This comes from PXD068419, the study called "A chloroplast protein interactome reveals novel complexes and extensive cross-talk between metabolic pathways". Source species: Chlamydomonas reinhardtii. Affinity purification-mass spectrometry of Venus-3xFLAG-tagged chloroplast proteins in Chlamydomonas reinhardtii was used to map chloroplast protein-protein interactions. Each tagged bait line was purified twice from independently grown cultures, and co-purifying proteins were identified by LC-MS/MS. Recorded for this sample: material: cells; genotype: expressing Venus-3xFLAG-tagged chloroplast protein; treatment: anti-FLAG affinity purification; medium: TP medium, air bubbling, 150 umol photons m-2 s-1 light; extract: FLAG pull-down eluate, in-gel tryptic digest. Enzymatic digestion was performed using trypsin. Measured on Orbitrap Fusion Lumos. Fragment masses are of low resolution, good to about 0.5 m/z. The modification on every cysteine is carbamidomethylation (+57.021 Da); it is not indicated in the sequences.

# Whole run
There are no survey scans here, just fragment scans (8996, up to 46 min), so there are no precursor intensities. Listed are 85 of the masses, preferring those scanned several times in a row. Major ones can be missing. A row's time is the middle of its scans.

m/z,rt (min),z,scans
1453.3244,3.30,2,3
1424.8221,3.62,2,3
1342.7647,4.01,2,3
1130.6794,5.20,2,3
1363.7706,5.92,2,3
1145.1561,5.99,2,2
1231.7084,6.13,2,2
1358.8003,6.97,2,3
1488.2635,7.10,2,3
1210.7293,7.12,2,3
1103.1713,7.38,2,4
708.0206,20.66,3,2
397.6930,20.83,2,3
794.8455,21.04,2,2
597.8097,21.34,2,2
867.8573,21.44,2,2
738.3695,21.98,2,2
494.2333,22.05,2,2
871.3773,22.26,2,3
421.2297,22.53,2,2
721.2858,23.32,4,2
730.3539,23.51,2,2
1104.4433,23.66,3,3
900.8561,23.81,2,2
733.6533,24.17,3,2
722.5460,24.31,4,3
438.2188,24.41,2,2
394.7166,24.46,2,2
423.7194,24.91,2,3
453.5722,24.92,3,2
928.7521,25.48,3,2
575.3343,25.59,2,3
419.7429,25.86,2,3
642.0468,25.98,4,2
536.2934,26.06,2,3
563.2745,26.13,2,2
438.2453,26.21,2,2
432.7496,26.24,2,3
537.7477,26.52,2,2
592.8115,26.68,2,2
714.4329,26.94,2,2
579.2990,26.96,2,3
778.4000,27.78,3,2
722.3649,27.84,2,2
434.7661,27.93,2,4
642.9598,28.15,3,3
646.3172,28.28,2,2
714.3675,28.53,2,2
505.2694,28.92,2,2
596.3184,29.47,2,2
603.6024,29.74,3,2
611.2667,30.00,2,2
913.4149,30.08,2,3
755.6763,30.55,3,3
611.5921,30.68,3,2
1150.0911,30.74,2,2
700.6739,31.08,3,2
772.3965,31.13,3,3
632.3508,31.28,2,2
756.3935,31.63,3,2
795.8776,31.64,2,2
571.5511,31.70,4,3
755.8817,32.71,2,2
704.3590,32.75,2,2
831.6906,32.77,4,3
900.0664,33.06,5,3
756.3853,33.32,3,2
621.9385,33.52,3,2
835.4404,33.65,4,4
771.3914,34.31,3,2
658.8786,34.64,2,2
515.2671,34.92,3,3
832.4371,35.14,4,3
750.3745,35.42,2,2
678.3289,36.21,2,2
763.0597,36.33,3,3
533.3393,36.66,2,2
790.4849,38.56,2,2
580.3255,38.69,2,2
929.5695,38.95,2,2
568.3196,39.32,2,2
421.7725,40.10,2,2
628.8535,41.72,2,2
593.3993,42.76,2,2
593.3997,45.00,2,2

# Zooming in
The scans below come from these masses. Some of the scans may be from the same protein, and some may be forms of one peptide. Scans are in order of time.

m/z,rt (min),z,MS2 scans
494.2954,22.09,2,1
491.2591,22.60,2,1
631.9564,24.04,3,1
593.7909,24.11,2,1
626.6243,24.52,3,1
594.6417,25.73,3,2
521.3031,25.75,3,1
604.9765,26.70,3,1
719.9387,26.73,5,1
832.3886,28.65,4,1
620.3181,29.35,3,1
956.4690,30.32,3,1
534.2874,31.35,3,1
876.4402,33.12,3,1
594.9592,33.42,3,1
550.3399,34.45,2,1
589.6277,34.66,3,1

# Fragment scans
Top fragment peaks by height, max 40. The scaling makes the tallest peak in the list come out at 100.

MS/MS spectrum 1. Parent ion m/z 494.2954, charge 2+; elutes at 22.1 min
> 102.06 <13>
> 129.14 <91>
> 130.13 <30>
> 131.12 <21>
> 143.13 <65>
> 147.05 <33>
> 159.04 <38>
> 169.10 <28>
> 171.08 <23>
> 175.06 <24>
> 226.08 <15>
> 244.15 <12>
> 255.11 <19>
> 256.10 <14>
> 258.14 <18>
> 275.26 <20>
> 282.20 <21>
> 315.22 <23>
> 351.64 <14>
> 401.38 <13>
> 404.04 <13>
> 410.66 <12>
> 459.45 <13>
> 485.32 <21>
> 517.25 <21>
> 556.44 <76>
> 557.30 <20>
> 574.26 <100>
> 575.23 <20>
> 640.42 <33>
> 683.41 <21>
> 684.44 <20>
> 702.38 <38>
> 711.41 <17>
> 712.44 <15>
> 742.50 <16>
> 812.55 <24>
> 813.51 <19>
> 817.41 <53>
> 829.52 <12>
Top candidate: TGSSVPAIKK [almost certain]
Source protein: Uncharacterized protein (CHLRE_13g567450v5, A8HRZ0)
Peaks accounted for: 129.14 is y_1-H2O | 147.05 is y_1 | 159.04 is b_2 | 258.14 is y_2-NH3 | 275.26 is y_2 | 315.22 is b_4-H2O | 459.45 is y_4 | 485.32 is precursor-H2O 2+ | 556.44 is y_5 | 557.30 is y_5 iso1 | 742.50 is y_7 | 812.55 is y_8-NH3 | 829.52 is y_8

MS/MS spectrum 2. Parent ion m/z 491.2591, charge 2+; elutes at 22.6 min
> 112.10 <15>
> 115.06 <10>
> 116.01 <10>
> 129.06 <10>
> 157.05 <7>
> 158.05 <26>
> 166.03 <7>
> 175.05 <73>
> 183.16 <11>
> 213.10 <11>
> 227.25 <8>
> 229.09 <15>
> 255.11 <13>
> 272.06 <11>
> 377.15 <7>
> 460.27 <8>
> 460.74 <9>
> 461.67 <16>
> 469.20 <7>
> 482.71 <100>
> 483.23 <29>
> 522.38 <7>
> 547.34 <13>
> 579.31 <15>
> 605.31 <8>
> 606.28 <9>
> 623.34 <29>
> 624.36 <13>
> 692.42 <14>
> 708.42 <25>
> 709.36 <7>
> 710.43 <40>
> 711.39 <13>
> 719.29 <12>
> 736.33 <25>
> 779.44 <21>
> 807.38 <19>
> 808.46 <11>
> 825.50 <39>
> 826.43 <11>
Top candidate: RDYSTLAR [almost certain]
Source protein: Uncharacterized protein (CHLRE_09g404900v5, A0A2K3DCK1)
Peaks accounted for: 129.06 is a_1 | 157.05 is y_1-H2O | 158.05 is y_1-NH3 | 175.05 is y_1 | 229.09 is y_2-NH3 | 255.11 is b_2-NH3 | 272.06 is b_2 | 460.27 is y_4 | 522.38 is b_4 | 547.34 is y_5 | 605.31 is b_5-H2O | 606.28 is b_5-NH3 | 623.34 is b_5 | 624.36 is b_5 iso1 | 692.42 is y_6-H2O | 708.42 is a_6 | 710.43 is y_6 | 711.39 is y_6 iso1 | 719.29 is b_6-NH3 | 736.33 is b_6 | 779.44 is a_7 | 807.38 is b_7 | 808.46 is b_7 iso1 | 825.50 is y_7 | 826.43 is y_7 iso1

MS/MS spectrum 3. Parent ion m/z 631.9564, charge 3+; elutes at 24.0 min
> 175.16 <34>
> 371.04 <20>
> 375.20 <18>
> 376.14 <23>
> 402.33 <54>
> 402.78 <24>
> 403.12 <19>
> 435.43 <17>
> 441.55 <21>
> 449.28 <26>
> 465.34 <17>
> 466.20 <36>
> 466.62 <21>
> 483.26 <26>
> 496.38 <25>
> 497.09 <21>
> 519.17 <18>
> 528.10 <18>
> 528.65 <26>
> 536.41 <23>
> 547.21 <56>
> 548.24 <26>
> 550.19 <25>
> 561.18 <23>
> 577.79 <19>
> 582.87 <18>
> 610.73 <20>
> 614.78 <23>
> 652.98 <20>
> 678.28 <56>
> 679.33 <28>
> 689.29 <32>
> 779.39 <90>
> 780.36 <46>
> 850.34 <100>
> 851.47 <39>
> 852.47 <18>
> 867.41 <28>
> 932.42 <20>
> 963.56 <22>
Top candidate: M[Oxidation]REQQNQLATMGDAER [almost certain]
Source protein: Chromatin-remodelling complex ATPase ISWI2 (CHLRE_12g508150v5, Q4JLR9)
Peaks accounted for: 175.16 is y_1 | 375.20 is y_3 | 402.33 is b_6 2+ | 466.20 is b_7 2+ | 547.21 is y_5 | 548.24 is y_5 iso1 | 561.18 is b_4 | 678.28 is y_6 | 679.33 is y_6 iso1 | 689.29 is b_5 | 779.39 is y_7 | 780.36 is y_7 iso1 | 850.34 is y_8 | 851.47 is y_8 iso1 | 963.56 is y_9

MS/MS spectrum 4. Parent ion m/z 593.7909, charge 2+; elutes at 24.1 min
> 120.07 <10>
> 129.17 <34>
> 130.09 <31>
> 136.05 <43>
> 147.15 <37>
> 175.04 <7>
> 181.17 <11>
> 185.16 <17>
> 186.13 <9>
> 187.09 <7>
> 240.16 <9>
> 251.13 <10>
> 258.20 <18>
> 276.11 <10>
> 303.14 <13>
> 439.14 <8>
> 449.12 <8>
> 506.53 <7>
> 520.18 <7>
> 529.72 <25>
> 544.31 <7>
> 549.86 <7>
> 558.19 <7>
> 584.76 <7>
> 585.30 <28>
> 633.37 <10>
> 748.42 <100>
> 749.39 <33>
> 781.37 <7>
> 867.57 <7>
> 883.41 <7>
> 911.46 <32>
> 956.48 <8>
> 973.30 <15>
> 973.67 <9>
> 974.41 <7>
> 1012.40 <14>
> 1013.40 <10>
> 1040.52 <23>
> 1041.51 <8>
Top candidate: YRELADYEK [almost certain]
Source protein: Chromatin-remodelling complex ATPase ISWI2 (CHLRE_12g508150v5, Q4JLR9)
Peaks accounted for: 129.17 is y_1-H2O | 147.15 is y_1 | 258.20 is y_2-H2O | 276.11 is y_2 | 303.14 is b_2-NH3 | 439.14 is y_3 | 449.12 is b_3 | 544.31 is b_4-H2O | 584.76 is precursor-H2O 2+ | 633.37 is b_5 | 748.42 is b_6 | 749.39 is b_6 iso1 | 867.57 is y_7 | 883.41 is a_7 | 911.46 is b_7 | 1040.52 is b_8 | 1041.51 is b_8 iso1

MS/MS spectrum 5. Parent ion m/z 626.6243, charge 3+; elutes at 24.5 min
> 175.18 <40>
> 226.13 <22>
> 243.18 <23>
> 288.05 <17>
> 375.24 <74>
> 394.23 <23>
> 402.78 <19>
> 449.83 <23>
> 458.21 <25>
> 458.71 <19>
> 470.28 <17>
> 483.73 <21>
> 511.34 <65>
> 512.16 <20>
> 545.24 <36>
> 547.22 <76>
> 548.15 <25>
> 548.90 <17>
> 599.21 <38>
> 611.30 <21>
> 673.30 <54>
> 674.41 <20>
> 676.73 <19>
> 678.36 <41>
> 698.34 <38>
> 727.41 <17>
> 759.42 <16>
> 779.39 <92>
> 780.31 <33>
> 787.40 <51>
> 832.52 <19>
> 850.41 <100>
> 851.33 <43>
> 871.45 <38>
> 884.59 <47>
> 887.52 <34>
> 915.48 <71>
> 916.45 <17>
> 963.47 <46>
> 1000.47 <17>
Compared with scan 3, the neutral mass is about 16.00 Da lighter. Recurring here: that scan's y_1, y_3, y_5, y_6, y_7, y_8 and y_9. Shifted by that mass, divided by the ion's charge: that scan's b_4 to 545.24, b_5 to 673.30, b_6 2+ to 394.23, b_7 2+ to 458.21.
Top candidate: MREQQNQLATMGDAER [almost certain]
Source protein: Chromatin-remodelling complex ATPase ISWI2 (CHLRE_12g508150v5, Q4JLR9)
Peaks accounted for: 175.18 is y_1 | 288.05 is b_2 | 375.24 is y_3 | 394.23 is b_6 2+ | 458.21 is b_7 2+ | 545.24 is b_4 | 547.22 is y_5 | 548.15 is y_5 iso1 | 673.30 is b_5 | 674.41 is b_5 iso1 | 678.36 is y_6 | 759.42 is a_6 | 779.39 is y_7 | 780.31 is y_7 iso1 | 787.40 is b_6 | 850.41 is y_8 | 851.33 is y_8 iso1 | 915.48 is b_7 | 916.45 is b_7 iso1 | 963.47 is y_9

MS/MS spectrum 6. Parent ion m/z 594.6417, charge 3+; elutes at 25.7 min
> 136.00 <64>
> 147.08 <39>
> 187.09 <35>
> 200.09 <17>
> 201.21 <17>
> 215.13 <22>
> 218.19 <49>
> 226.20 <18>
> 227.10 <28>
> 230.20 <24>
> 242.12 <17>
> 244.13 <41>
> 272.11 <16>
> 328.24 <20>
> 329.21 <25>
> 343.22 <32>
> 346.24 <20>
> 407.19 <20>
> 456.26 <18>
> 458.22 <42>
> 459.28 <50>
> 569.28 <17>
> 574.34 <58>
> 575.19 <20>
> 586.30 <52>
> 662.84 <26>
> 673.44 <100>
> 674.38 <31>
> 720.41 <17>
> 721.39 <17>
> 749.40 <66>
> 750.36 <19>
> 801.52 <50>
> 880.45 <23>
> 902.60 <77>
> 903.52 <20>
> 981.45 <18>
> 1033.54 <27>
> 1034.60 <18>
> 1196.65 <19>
Top candidate: KDVDGAYMTKVDLQAK [almost certain]
Source protein: Keratin, type II cytoskeletal 1 (KRT1, P04264, Homo sapiens) (or a close relative), a common contaminant
Peaks accounted for: 136.00 is Imm-Y | 147.08 is y_1 | 200.09 is y_2-H2O | 218.19 is y_2 | 226.20 is b_2-H2O | 227.10 is b_2-NH3 | 244.13 is b_2 | 328.24 is y_3-H2O | 329.21 is y_3-NH3 | 343.22 is b_3 | 346.24 is y_3 | 458.22 is b_4 | 459.28 is y_4 | 569.28 is b_6-NH3 | 574.34 is y_5 | 575.19 is y_5 iso1 | 586.30 is b_6 | 673.44 is y_6 | 674.38 is y_6 iso1 | 720.41 is y_13 2+ | 749.40 is b_7 | 750.36 is b_7 iso1 | 801.52 is y_7 | 880.45 is b_8 | 902.60 is y_8 | 903.52 is y_8 iso1 | 981.45 is b_9 | 1033.54 is y_9 | 1034.60 is y_9 iso1 | 1196.65 is y_10

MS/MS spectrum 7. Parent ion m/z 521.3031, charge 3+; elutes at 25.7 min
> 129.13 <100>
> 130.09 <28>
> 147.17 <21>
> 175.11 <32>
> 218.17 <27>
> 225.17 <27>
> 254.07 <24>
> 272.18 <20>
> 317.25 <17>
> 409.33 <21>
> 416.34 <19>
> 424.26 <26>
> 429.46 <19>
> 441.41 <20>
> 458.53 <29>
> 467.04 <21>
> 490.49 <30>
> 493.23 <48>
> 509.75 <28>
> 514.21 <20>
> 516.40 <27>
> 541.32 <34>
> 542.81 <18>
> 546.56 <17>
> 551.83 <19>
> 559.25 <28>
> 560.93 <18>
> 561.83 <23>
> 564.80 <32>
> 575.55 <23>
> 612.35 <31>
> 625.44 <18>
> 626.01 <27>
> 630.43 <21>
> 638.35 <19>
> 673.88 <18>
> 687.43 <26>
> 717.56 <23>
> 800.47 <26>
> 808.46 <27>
Top candidate: KSPSAYKLGDVVVAK [almost certain]
Source protein: Pherophorin-C2 protein (Q3HTK5)
Peaks accounted for: 129.13 is y_1-H2O | 147.17 is y_1 | 218.17 is y_2 | 317.25 is y_3 | 416.34 is y_4 | 429.46 is b_8-H2O 2+ | 467.04 is b_9 2+ | 546.56 is y_10 2+ | 564.80 is b_11-H2O 2+ | 612.35 is y_6-H2O | 625.44 is y_12 2+ | 630.43 is y_6 | 673.88 is y_13 2+ | 687.43 is y_7 | 717.56 is y_14 2+ | 800.47 is y_8

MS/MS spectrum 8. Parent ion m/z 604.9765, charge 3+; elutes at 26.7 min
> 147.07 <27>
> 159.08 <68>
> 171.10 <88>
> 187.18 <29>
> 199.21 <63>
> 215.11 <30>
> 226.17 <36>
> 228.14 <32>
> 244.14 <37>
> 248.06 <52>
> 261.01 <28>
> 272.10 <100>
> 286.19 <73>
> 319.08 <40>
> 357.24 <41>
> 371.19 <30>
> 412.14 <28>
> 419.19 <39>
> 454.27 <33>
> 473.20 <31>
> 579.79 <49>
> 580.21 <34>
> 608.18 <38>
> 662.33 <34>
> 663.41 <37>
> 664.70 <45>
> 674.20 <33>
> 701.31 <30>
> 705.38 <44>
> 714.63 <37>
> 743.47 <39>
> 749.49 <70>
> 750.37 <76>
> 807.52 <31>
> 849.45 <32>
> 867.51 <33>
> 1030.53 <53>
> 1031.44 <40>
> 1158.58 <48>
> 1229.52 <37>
Top candidate: LGDVVVAKGNNQYCFK as its M+1 isotope [almost certain]
Source protein: Pherophorin-C2 protein (Q3HTK5)
Peaks accounted for: 147.07 is y_1 | 171.10 is b_2 | 286.19 is b_3 | 412.14 is b_9-NH3 2+ | 454.27 is y_3 | 579.79 is y_9 2+ | 664.70 is y_11 2+ | 714.63 is y_12 2+ | 1030.53 is y_8 | 1031.44 is y_8 iso1 | 1158.58 is y_9 | 1229.52 is y_10

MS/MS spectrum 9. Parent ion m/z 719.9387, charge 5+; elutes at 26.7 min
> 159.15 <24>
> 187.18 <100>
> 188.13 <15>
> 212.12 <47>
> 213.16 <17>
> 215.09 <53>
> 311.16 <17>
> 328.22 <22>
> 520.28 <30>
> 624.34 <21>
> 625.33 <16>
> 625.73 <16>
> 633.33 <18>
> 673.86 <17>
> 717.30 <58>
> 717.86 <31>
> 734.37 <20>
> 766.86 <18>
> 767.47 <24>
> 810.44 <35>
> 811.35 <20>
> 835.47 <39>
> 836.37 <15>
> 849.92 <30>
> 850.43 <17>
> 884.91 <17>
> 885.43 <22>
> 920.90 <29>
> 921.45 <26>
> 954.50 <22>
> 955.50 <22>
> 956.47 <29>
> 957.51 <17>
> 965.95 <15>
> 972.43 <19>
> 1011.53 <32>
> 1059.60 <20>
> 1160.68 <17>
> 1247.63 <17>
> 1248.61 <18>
Top candidate: TLLEGEESRM[Oxidation]SGECAPNVSVSVSTSHTTISGGGSR [almost certain]
Source protein: Keratin, type II cytoskeletal 1 (KRT1, P04264, Homo sapiens) (or a close relative), a common contaminant
Peaks accounted for: 187.18 is a_2 | 215.09 is b_2 | 328.22 is b_3 | 520.28 is y_6 | 624.34 is y_13 2+ | 625.73 is b_11 2+ | 633.33 is y_7 | 673.86 is y_14 2+ | 717.30 is y_15 2+ or y_8-NH3 | 734.37 is y_8 | 766.86 is y_16 2+ | 810.44 is y_17 2+ | 835.47 is y_9 | 836.37 is y_9 iso1 | 921.45 is b_26 3+ | 954.50 is y_10-H2O | 955.50 is y_10-NH3 | 956.47 is y_20-H2O 2+ | 965.95 is y_20 2+ | 972.43 is y_10 | 1059.60 is y_11 | 1160.68 is y_12 | 1247.63 is y_13

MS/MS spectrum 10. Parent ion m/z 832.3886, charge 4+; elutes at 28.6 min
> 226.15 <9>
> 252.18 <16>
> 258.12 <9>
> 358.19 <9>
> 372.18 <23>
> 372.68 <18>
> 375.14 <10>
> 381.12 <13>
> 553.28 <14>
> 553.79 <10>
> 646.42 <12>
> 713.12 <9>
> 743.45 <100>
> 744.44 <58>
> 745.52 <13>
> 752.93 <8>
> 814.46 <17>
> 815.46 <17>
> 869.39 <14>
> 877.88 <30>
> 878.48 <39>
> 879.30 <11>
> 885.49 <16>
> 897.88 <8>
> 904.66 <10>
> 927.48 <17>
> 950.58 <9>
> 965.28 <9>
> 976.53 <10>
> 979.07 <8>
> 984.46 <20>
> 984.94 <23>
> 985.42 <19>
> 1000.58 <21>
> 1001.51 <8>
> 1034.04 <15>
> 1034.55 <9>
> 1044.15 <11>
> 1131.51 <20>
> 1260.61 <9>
Top candidate: NHEEEM[Oxidation]LALRGQTGGDVNVEMDAAPGVDLSR [almost certain]
Source protein: Keratin, type I cytoskeletal 16 (KRT16, P08779, Homo sapiens) (or a close relative), a common contaminant
Peaks accounted for: 252.18 is b_2 | 358.19 is y_3-NH3 | 375.14 is y_3 | 381.12 is b_3 | 646.42 is y_6 | 713.12 is b_12 2+ | 743.45 is y_7 | 744.44 is y_7 iso1 | 814.46 is y_8 | 877.88 is b_16 2+ | 885.49 is y_9 | 927.48 is b_17 2+ | 984.46 is b_18 2+ | 1000.58 is y_10 | 1001.51 is y_10 iso1 | 1034.04 is b_19 2+ | 1131.51 is y_11 | 1260.61 is y_12

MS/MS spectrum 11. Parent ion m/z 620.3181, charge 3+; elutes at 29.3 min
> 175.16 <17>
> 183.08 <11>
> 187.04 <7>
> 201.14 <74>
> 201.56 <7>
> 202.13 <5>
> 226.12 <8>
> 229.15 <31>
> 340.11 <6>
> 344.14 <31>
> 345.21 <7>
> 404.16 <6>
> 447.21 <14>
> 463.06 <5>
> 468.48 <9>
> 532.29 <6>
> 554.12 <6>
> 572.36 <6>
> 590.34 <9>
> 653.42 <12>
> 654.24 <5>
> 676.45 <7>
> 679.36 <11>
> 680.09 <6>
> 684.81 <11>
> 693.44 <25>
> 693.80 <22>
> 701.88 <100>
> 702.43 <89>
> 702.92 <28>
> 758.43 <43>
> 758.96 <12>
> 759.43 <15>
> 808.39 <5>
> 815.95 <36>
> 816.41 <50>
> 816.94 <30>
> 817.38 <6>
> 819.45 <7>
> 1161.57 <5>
Top candidate: DLDLPQNVREGFTQAR [almost certain]
Source protein: Oxygen-evolving enhancer protein 3, chloroplastic (PSBQ, P12852)
Peaks accounted for: 175.16 is y_1 | 201.14 is a_2 | 229.15 is b_2 | 340.11 is y_6 2+ | 344.14 is b_3 | 468.48 is y_12 3+ | 532.29 is y_9 2+ | 554.12 is b_5 | 653.42 is y_11 2+ | 679.36 is y_6 | 701.88 is y_12 2+ | 758.43 is y_13 2+ | 808.39 is y_7 | 816.41 is y_14 2+

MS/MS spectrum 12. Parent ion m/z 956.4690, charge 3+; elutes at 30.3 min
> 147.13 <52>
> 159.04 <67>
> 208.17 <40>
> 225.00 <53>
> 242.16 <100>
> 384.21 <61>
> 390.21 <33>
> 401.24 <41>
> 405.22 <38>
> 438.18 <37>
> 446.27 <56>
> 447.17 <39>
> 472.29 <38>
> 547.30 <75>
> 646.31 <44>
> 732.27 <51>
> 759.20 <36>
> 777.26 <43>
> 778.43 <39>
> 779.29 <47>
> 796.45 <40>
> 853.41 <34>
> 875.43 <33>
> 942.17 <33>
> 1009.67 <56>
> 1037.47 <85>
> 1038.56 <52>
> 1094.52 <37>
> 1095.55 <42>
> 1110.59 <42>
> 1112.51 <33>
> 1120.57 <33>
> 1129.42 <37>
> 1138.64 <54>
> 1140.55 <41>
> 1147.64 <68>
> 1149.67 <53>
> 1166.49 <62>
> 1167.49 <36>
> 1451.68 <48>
Top candidate: IQYFTRVETPGDNAQTGNNDVTWLK [highly likely]
Source protein: Uncharacterized protein (CHLRE_09g404900v5, A0A2K3DCK1)
Peaks accounted for: 147.13 is y_1 | 159.04 is Imm-W | 242.16 is b_2 | 405.22 is b_3 | 446.27 is y_3 | 547.30 is y_4 | 646.31 is y_5 | 875.43 is y_7 | 1037.47 is b_8 | 1038.56 is b_8 iso1 | 1120.57 is b_9-H2O | 1138.64 is b_9 | 1147.64 is y_10

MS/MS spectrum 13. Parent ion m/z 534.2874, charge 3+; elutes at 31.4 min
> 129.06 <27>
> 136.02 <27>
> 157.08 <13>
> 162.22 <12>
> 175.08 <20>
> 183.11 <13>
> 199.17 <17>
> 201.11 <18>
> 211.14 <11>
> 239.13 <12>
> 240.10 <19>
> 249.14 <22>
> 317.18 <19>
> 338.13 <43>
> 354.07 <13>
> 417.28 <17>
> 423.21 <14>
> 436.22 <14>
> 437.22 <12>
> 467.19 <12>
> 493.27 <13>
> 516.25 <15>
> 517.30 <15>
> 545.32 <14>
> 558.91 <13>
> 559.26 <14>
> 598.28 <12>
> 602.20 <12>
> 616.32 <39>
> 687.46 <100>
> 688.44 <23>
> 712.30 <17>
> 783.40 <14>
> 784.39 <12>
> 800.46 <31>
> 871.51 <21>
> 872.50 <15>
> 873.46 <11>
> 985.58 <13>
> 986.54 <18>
Top candidate: QQDIMNAIAAKLER [almost certain]
Source protein: Chromatin-remodelling complex ATPase ISWI2 (CHLRE_12g508150v5, Q4JLR9)
Peaks accounted for: 157.08 is y_1-H2O | 175.08 is y_1 | 239.13 is b_2-H2O | 240.10 is b_2-NH3 | 354.07 is b_3-H2O | 417.28 is y_3 | 436.22 is y_8 2+ | 467.19 is b_4-H2O | 493.27 is y_9 2+ or b_9 2+ | 545.32 is y_4 | 559.26 is y_10 2+ | 598.28 is b_5-H2O or y_5-H2O | 616.32 is y_5 | 687.46 is y_6 | 688.44 is y_6 iso1 | 712.30 is b_6-H2O | 783.40 is y_7-NH3 or b_7-H2O | 800.46 is y_7 | 871.51 is y_8 | 872.50 is y_8 iso1 | 985.58 is y_9

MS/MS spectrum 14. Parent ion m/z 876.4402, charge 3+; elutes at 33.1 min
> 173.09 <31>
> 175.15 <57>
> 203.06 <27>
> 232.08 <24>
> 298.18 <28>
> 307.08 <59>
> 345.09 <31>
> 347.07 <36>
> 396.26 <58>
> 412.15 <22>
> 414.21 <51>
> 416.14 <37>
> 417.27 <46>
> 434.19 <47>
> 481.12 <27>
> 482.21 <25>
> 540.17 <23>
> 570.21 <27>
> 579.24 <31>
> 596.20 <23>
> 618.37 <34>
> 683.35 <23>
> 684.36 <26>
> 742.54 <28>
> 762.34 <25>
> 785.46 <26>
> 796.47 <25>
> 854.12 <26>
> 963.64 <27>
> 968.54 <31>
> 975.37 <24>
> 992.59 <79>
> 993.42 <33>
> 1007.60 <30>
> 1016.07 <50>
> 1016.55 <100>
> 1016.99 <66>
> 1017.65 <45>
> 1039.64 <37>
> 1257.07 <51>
Top candidate: unassigned

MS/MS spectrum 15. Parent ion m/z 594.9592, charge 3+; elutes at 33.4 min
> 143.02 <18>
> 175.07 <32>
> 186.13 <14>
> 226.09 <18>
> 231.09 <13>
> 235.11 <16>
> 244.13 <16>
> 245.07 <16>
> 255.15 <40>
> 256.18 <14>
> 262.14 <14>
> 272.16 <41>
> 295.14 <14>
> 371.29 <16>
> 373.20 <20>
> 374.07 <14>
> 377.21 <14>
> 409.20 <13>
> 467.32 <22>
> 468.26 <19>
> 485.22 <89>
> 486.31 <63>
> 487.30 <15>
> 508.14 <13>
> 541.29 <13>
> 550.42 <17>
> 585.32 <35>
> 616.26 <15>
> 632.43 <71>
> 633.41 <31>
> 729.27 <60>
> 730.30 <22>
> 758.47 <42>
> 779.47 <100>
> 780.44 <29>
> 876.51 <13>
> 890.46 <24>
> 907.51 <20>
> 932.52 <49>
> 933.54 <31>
Top candidate: M[Oxidation]PQLQDFQFFNVPR [almost certain]
Source protein: Chromatin-remodelling complex ATPase ISWI2 (CHLRE_12g508150v5, Q4JLR9)
Peaks accounted for: 175.07 is y_1 | 186.13 is y_3 2+ | 272.16 is y_2 | 371.29 is y_3 | 373.20 is b_3 | 467.32 is y_4-H2O | 485.22 is y_4 | 585.32 is y_9 2+ | 632.43 is y_5 | 633.41 is y_5 iso1 | 729.27 is b_6 | 730.30 is b_6 iso1 | 779.47 is y_6 | 780.44 is y_6 iso1 | 876.51 is b_7 | 890.46 is y_7-NH3 | 907.51 is y_7

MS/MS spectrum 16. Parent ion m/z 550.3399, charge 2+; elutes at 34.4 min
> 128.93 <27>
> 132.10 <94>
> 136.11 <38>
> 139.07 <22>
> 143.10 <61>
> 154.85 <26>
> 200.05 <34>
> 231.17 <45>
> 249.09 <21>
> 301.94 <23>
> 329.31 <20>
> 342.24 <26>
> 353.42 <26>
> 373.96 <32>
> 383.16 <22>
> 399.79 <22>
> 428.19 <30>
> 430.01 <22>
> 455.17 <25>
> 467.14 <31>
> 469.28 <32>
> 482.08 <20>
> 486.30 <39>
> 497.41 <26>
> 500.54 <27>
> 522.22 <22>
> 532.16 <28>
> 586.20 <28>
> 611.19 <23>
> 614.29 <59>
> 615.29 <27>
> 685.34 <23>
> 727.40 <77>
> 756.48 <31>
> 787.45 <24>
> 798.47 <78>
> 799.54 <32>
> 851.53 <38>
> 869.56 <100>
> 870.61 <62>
Top candidate: AKLDSVLAAVL [almost certain]
Source protein: Oxygen-evolving enhancer protein 3, chloroplastic (PSBQ, P12852)
Peaks accounted for: 132.10 is y_1 | 200.05 is b_2 | 231.17 is y_2 | 399.79 is b_8 2+ | 428.19 is b_4 | 486.30 is y_5 | 614.29 is b_6 | 615.29 is b_6 iso1 | 727.40 is b_7 | 787.45 is y_8 | 798.47 is b_8 | 799.54 is b_8 iso1 | 869.56 is b_9 | 870.61 is b_9 iso1

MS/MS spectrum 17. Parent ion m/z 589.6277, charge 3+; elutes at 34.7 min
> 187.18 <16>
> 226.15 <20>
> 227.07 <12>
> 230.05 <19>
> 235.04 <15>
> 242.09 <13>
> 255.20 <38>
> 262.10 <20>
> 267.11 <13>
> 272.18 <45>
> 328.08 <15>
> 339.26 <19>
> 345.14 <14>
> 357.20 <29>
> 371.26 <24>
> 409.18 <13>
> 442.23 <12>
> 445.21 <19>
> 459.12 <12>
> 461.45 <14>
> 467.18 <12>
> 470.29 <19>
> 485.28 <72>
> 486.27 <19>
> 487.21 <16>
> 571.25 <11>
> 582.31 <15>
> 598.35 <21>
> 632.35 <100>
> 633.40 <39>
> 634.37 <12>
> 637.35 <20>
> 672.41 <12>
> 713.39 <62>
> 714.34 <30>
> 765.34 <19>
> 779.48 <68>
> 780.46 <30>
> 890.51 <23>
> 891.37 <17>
Relative to scan 15, the neutral mass is about 15.99 Da lighter. Recurring here: that scan's y_2, y_3, y_4, y_5 and y_6. Shifted by that mass: that scan's b_3 to 357.20, b_6 to 713.39.
Top candidate: MPQLQDFQFFNVPR [almost certain]
Source protein: Chromatin-remodelling complex ATPase ISWI2 (CHLRE_12g508150v5, Q4JLR9)
Peaks accounted for: 255.20 is y_2-NH3 | 272.18 is y_2 | 339.26 is b_3-H2O | 357.20 is b_3 | 371.26 is y_3 | 470.29 is b_4 | 485.28 is y_4 | 486.27 is y_4 iso1 | 598.35 is b_5 | 632.35 is y_5 | 633.40 is y_5 iso1 | 713.39 is b_6 | 714.34 is b_6 iso1 | 779.48 is y_6 | 780.46 is y_6 iso1 | 890.51 is y_7-NH3

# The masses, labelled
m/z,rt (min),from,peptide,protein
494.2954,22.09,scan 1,TGSSVPAIKK,Uncharacterized protein (A8HRZ0)
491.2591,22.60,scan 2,RDYSTLAR,Uncharacterized protein (A0A2K3DCK1)
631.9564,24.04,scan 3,M[Oxidation]REQQNQLATMGDAER,Chromatin-remodelling complex ATPase ISWI2 (Q4JLR9)
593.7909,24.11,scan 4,YRELADYEK,Chromatin-remodelling complex ATPase ISWI2 (Q4JLR9)
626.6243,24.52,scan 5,MREQQNQLATMGDAER,Chromatin-remodelling complex ATPase ISWI2 (Q4JLR9)
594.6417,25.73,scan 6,KDVDGAYMTKVDLQAK,"KRT1 of Homo sapiens (or a close relative), a contaminant"
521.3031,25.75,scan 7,KSPSAYKLGDVVVAK,Pherophorin-C2 protein (Q3HTK5)
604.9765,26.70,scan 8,LGDVVVAKGNNQYCFK as its M+1 isotope,Pherophorin-C2 protein (Q3HTK5)
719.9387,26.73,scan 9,TLLEGEESRM[Oxidation]SGECAPNVSVSVSTSHTTISGGGSR,"KRT1 of Homo sapiens (or a close relative), a contaminant"
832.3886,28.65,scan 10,NHEEEM[Oxidation]LALRGQTGGDVNVEMDAAPGVDLSR,"KRT16 of Homo sapiens (or a close relative), a contaminant"
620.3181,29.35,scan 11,DLDLPQNVREGFTQAR,PSBQ
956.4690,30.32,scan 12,IQYFTRVETPGDNAQTGNNDVTWLK,Uncharacterized protein (A0A2K3DCK1)
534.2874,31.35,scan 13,QQDIMNAIAAKLER,Chromatin-remodelling complex ATPase ISWI2 (Q4JLR9)
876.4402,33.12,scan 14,unknown,-
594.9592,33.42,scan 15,M[Oxidation]PQLQDFQFFNVPR,Chromatin-remodelling complex ATPase ISWI2 (Q4JLR9)
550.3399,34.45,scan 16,AKLDSVLAAVL,PSBQ
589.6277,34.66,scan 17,MPQLQDFQFFNVPR,Chromatin-remodelling complex ATPase ISWI2 (Q4JLR9)

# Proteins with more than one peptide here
- Scans 2 and 12: 2 peptides of Uncharacterized protein (CHLRE_09g404900v5, A0A2K3DCK1). These scans cover residues 337-344 and 410-434 of its 463 residues.
- Scans 3, 4, 5, 13, 15 and 17: 4 peptides of Chromatin-remodelling complex ATPase ISWI2 (CHLRE_12g508150v5, Q4JLR9). These scans cover residues 86-101, 768-781, 895-903 and 918-931 of its 1086 residues.
- Scans 6 and 9: 2 peptides of Keratin, type II cytoskeletal 1 (KRT1, P04264, Homo sapiens), a common contaminant. These scans cover residues 289-304 and 484-518 of its 644 residues.
- Scans 7 and 8: 2 peptides of Pherophorin-C2 protein (Q3HTK5). These scans cover residues 36-58 of its 853 residues.
- Scans 11 and 16: 2 peptides of Oxygen-evolving enhancer protein 3, chloroplastic (PSBQ, P12852). These scans cover residues 76-91 and 189-199 of its 199 residues.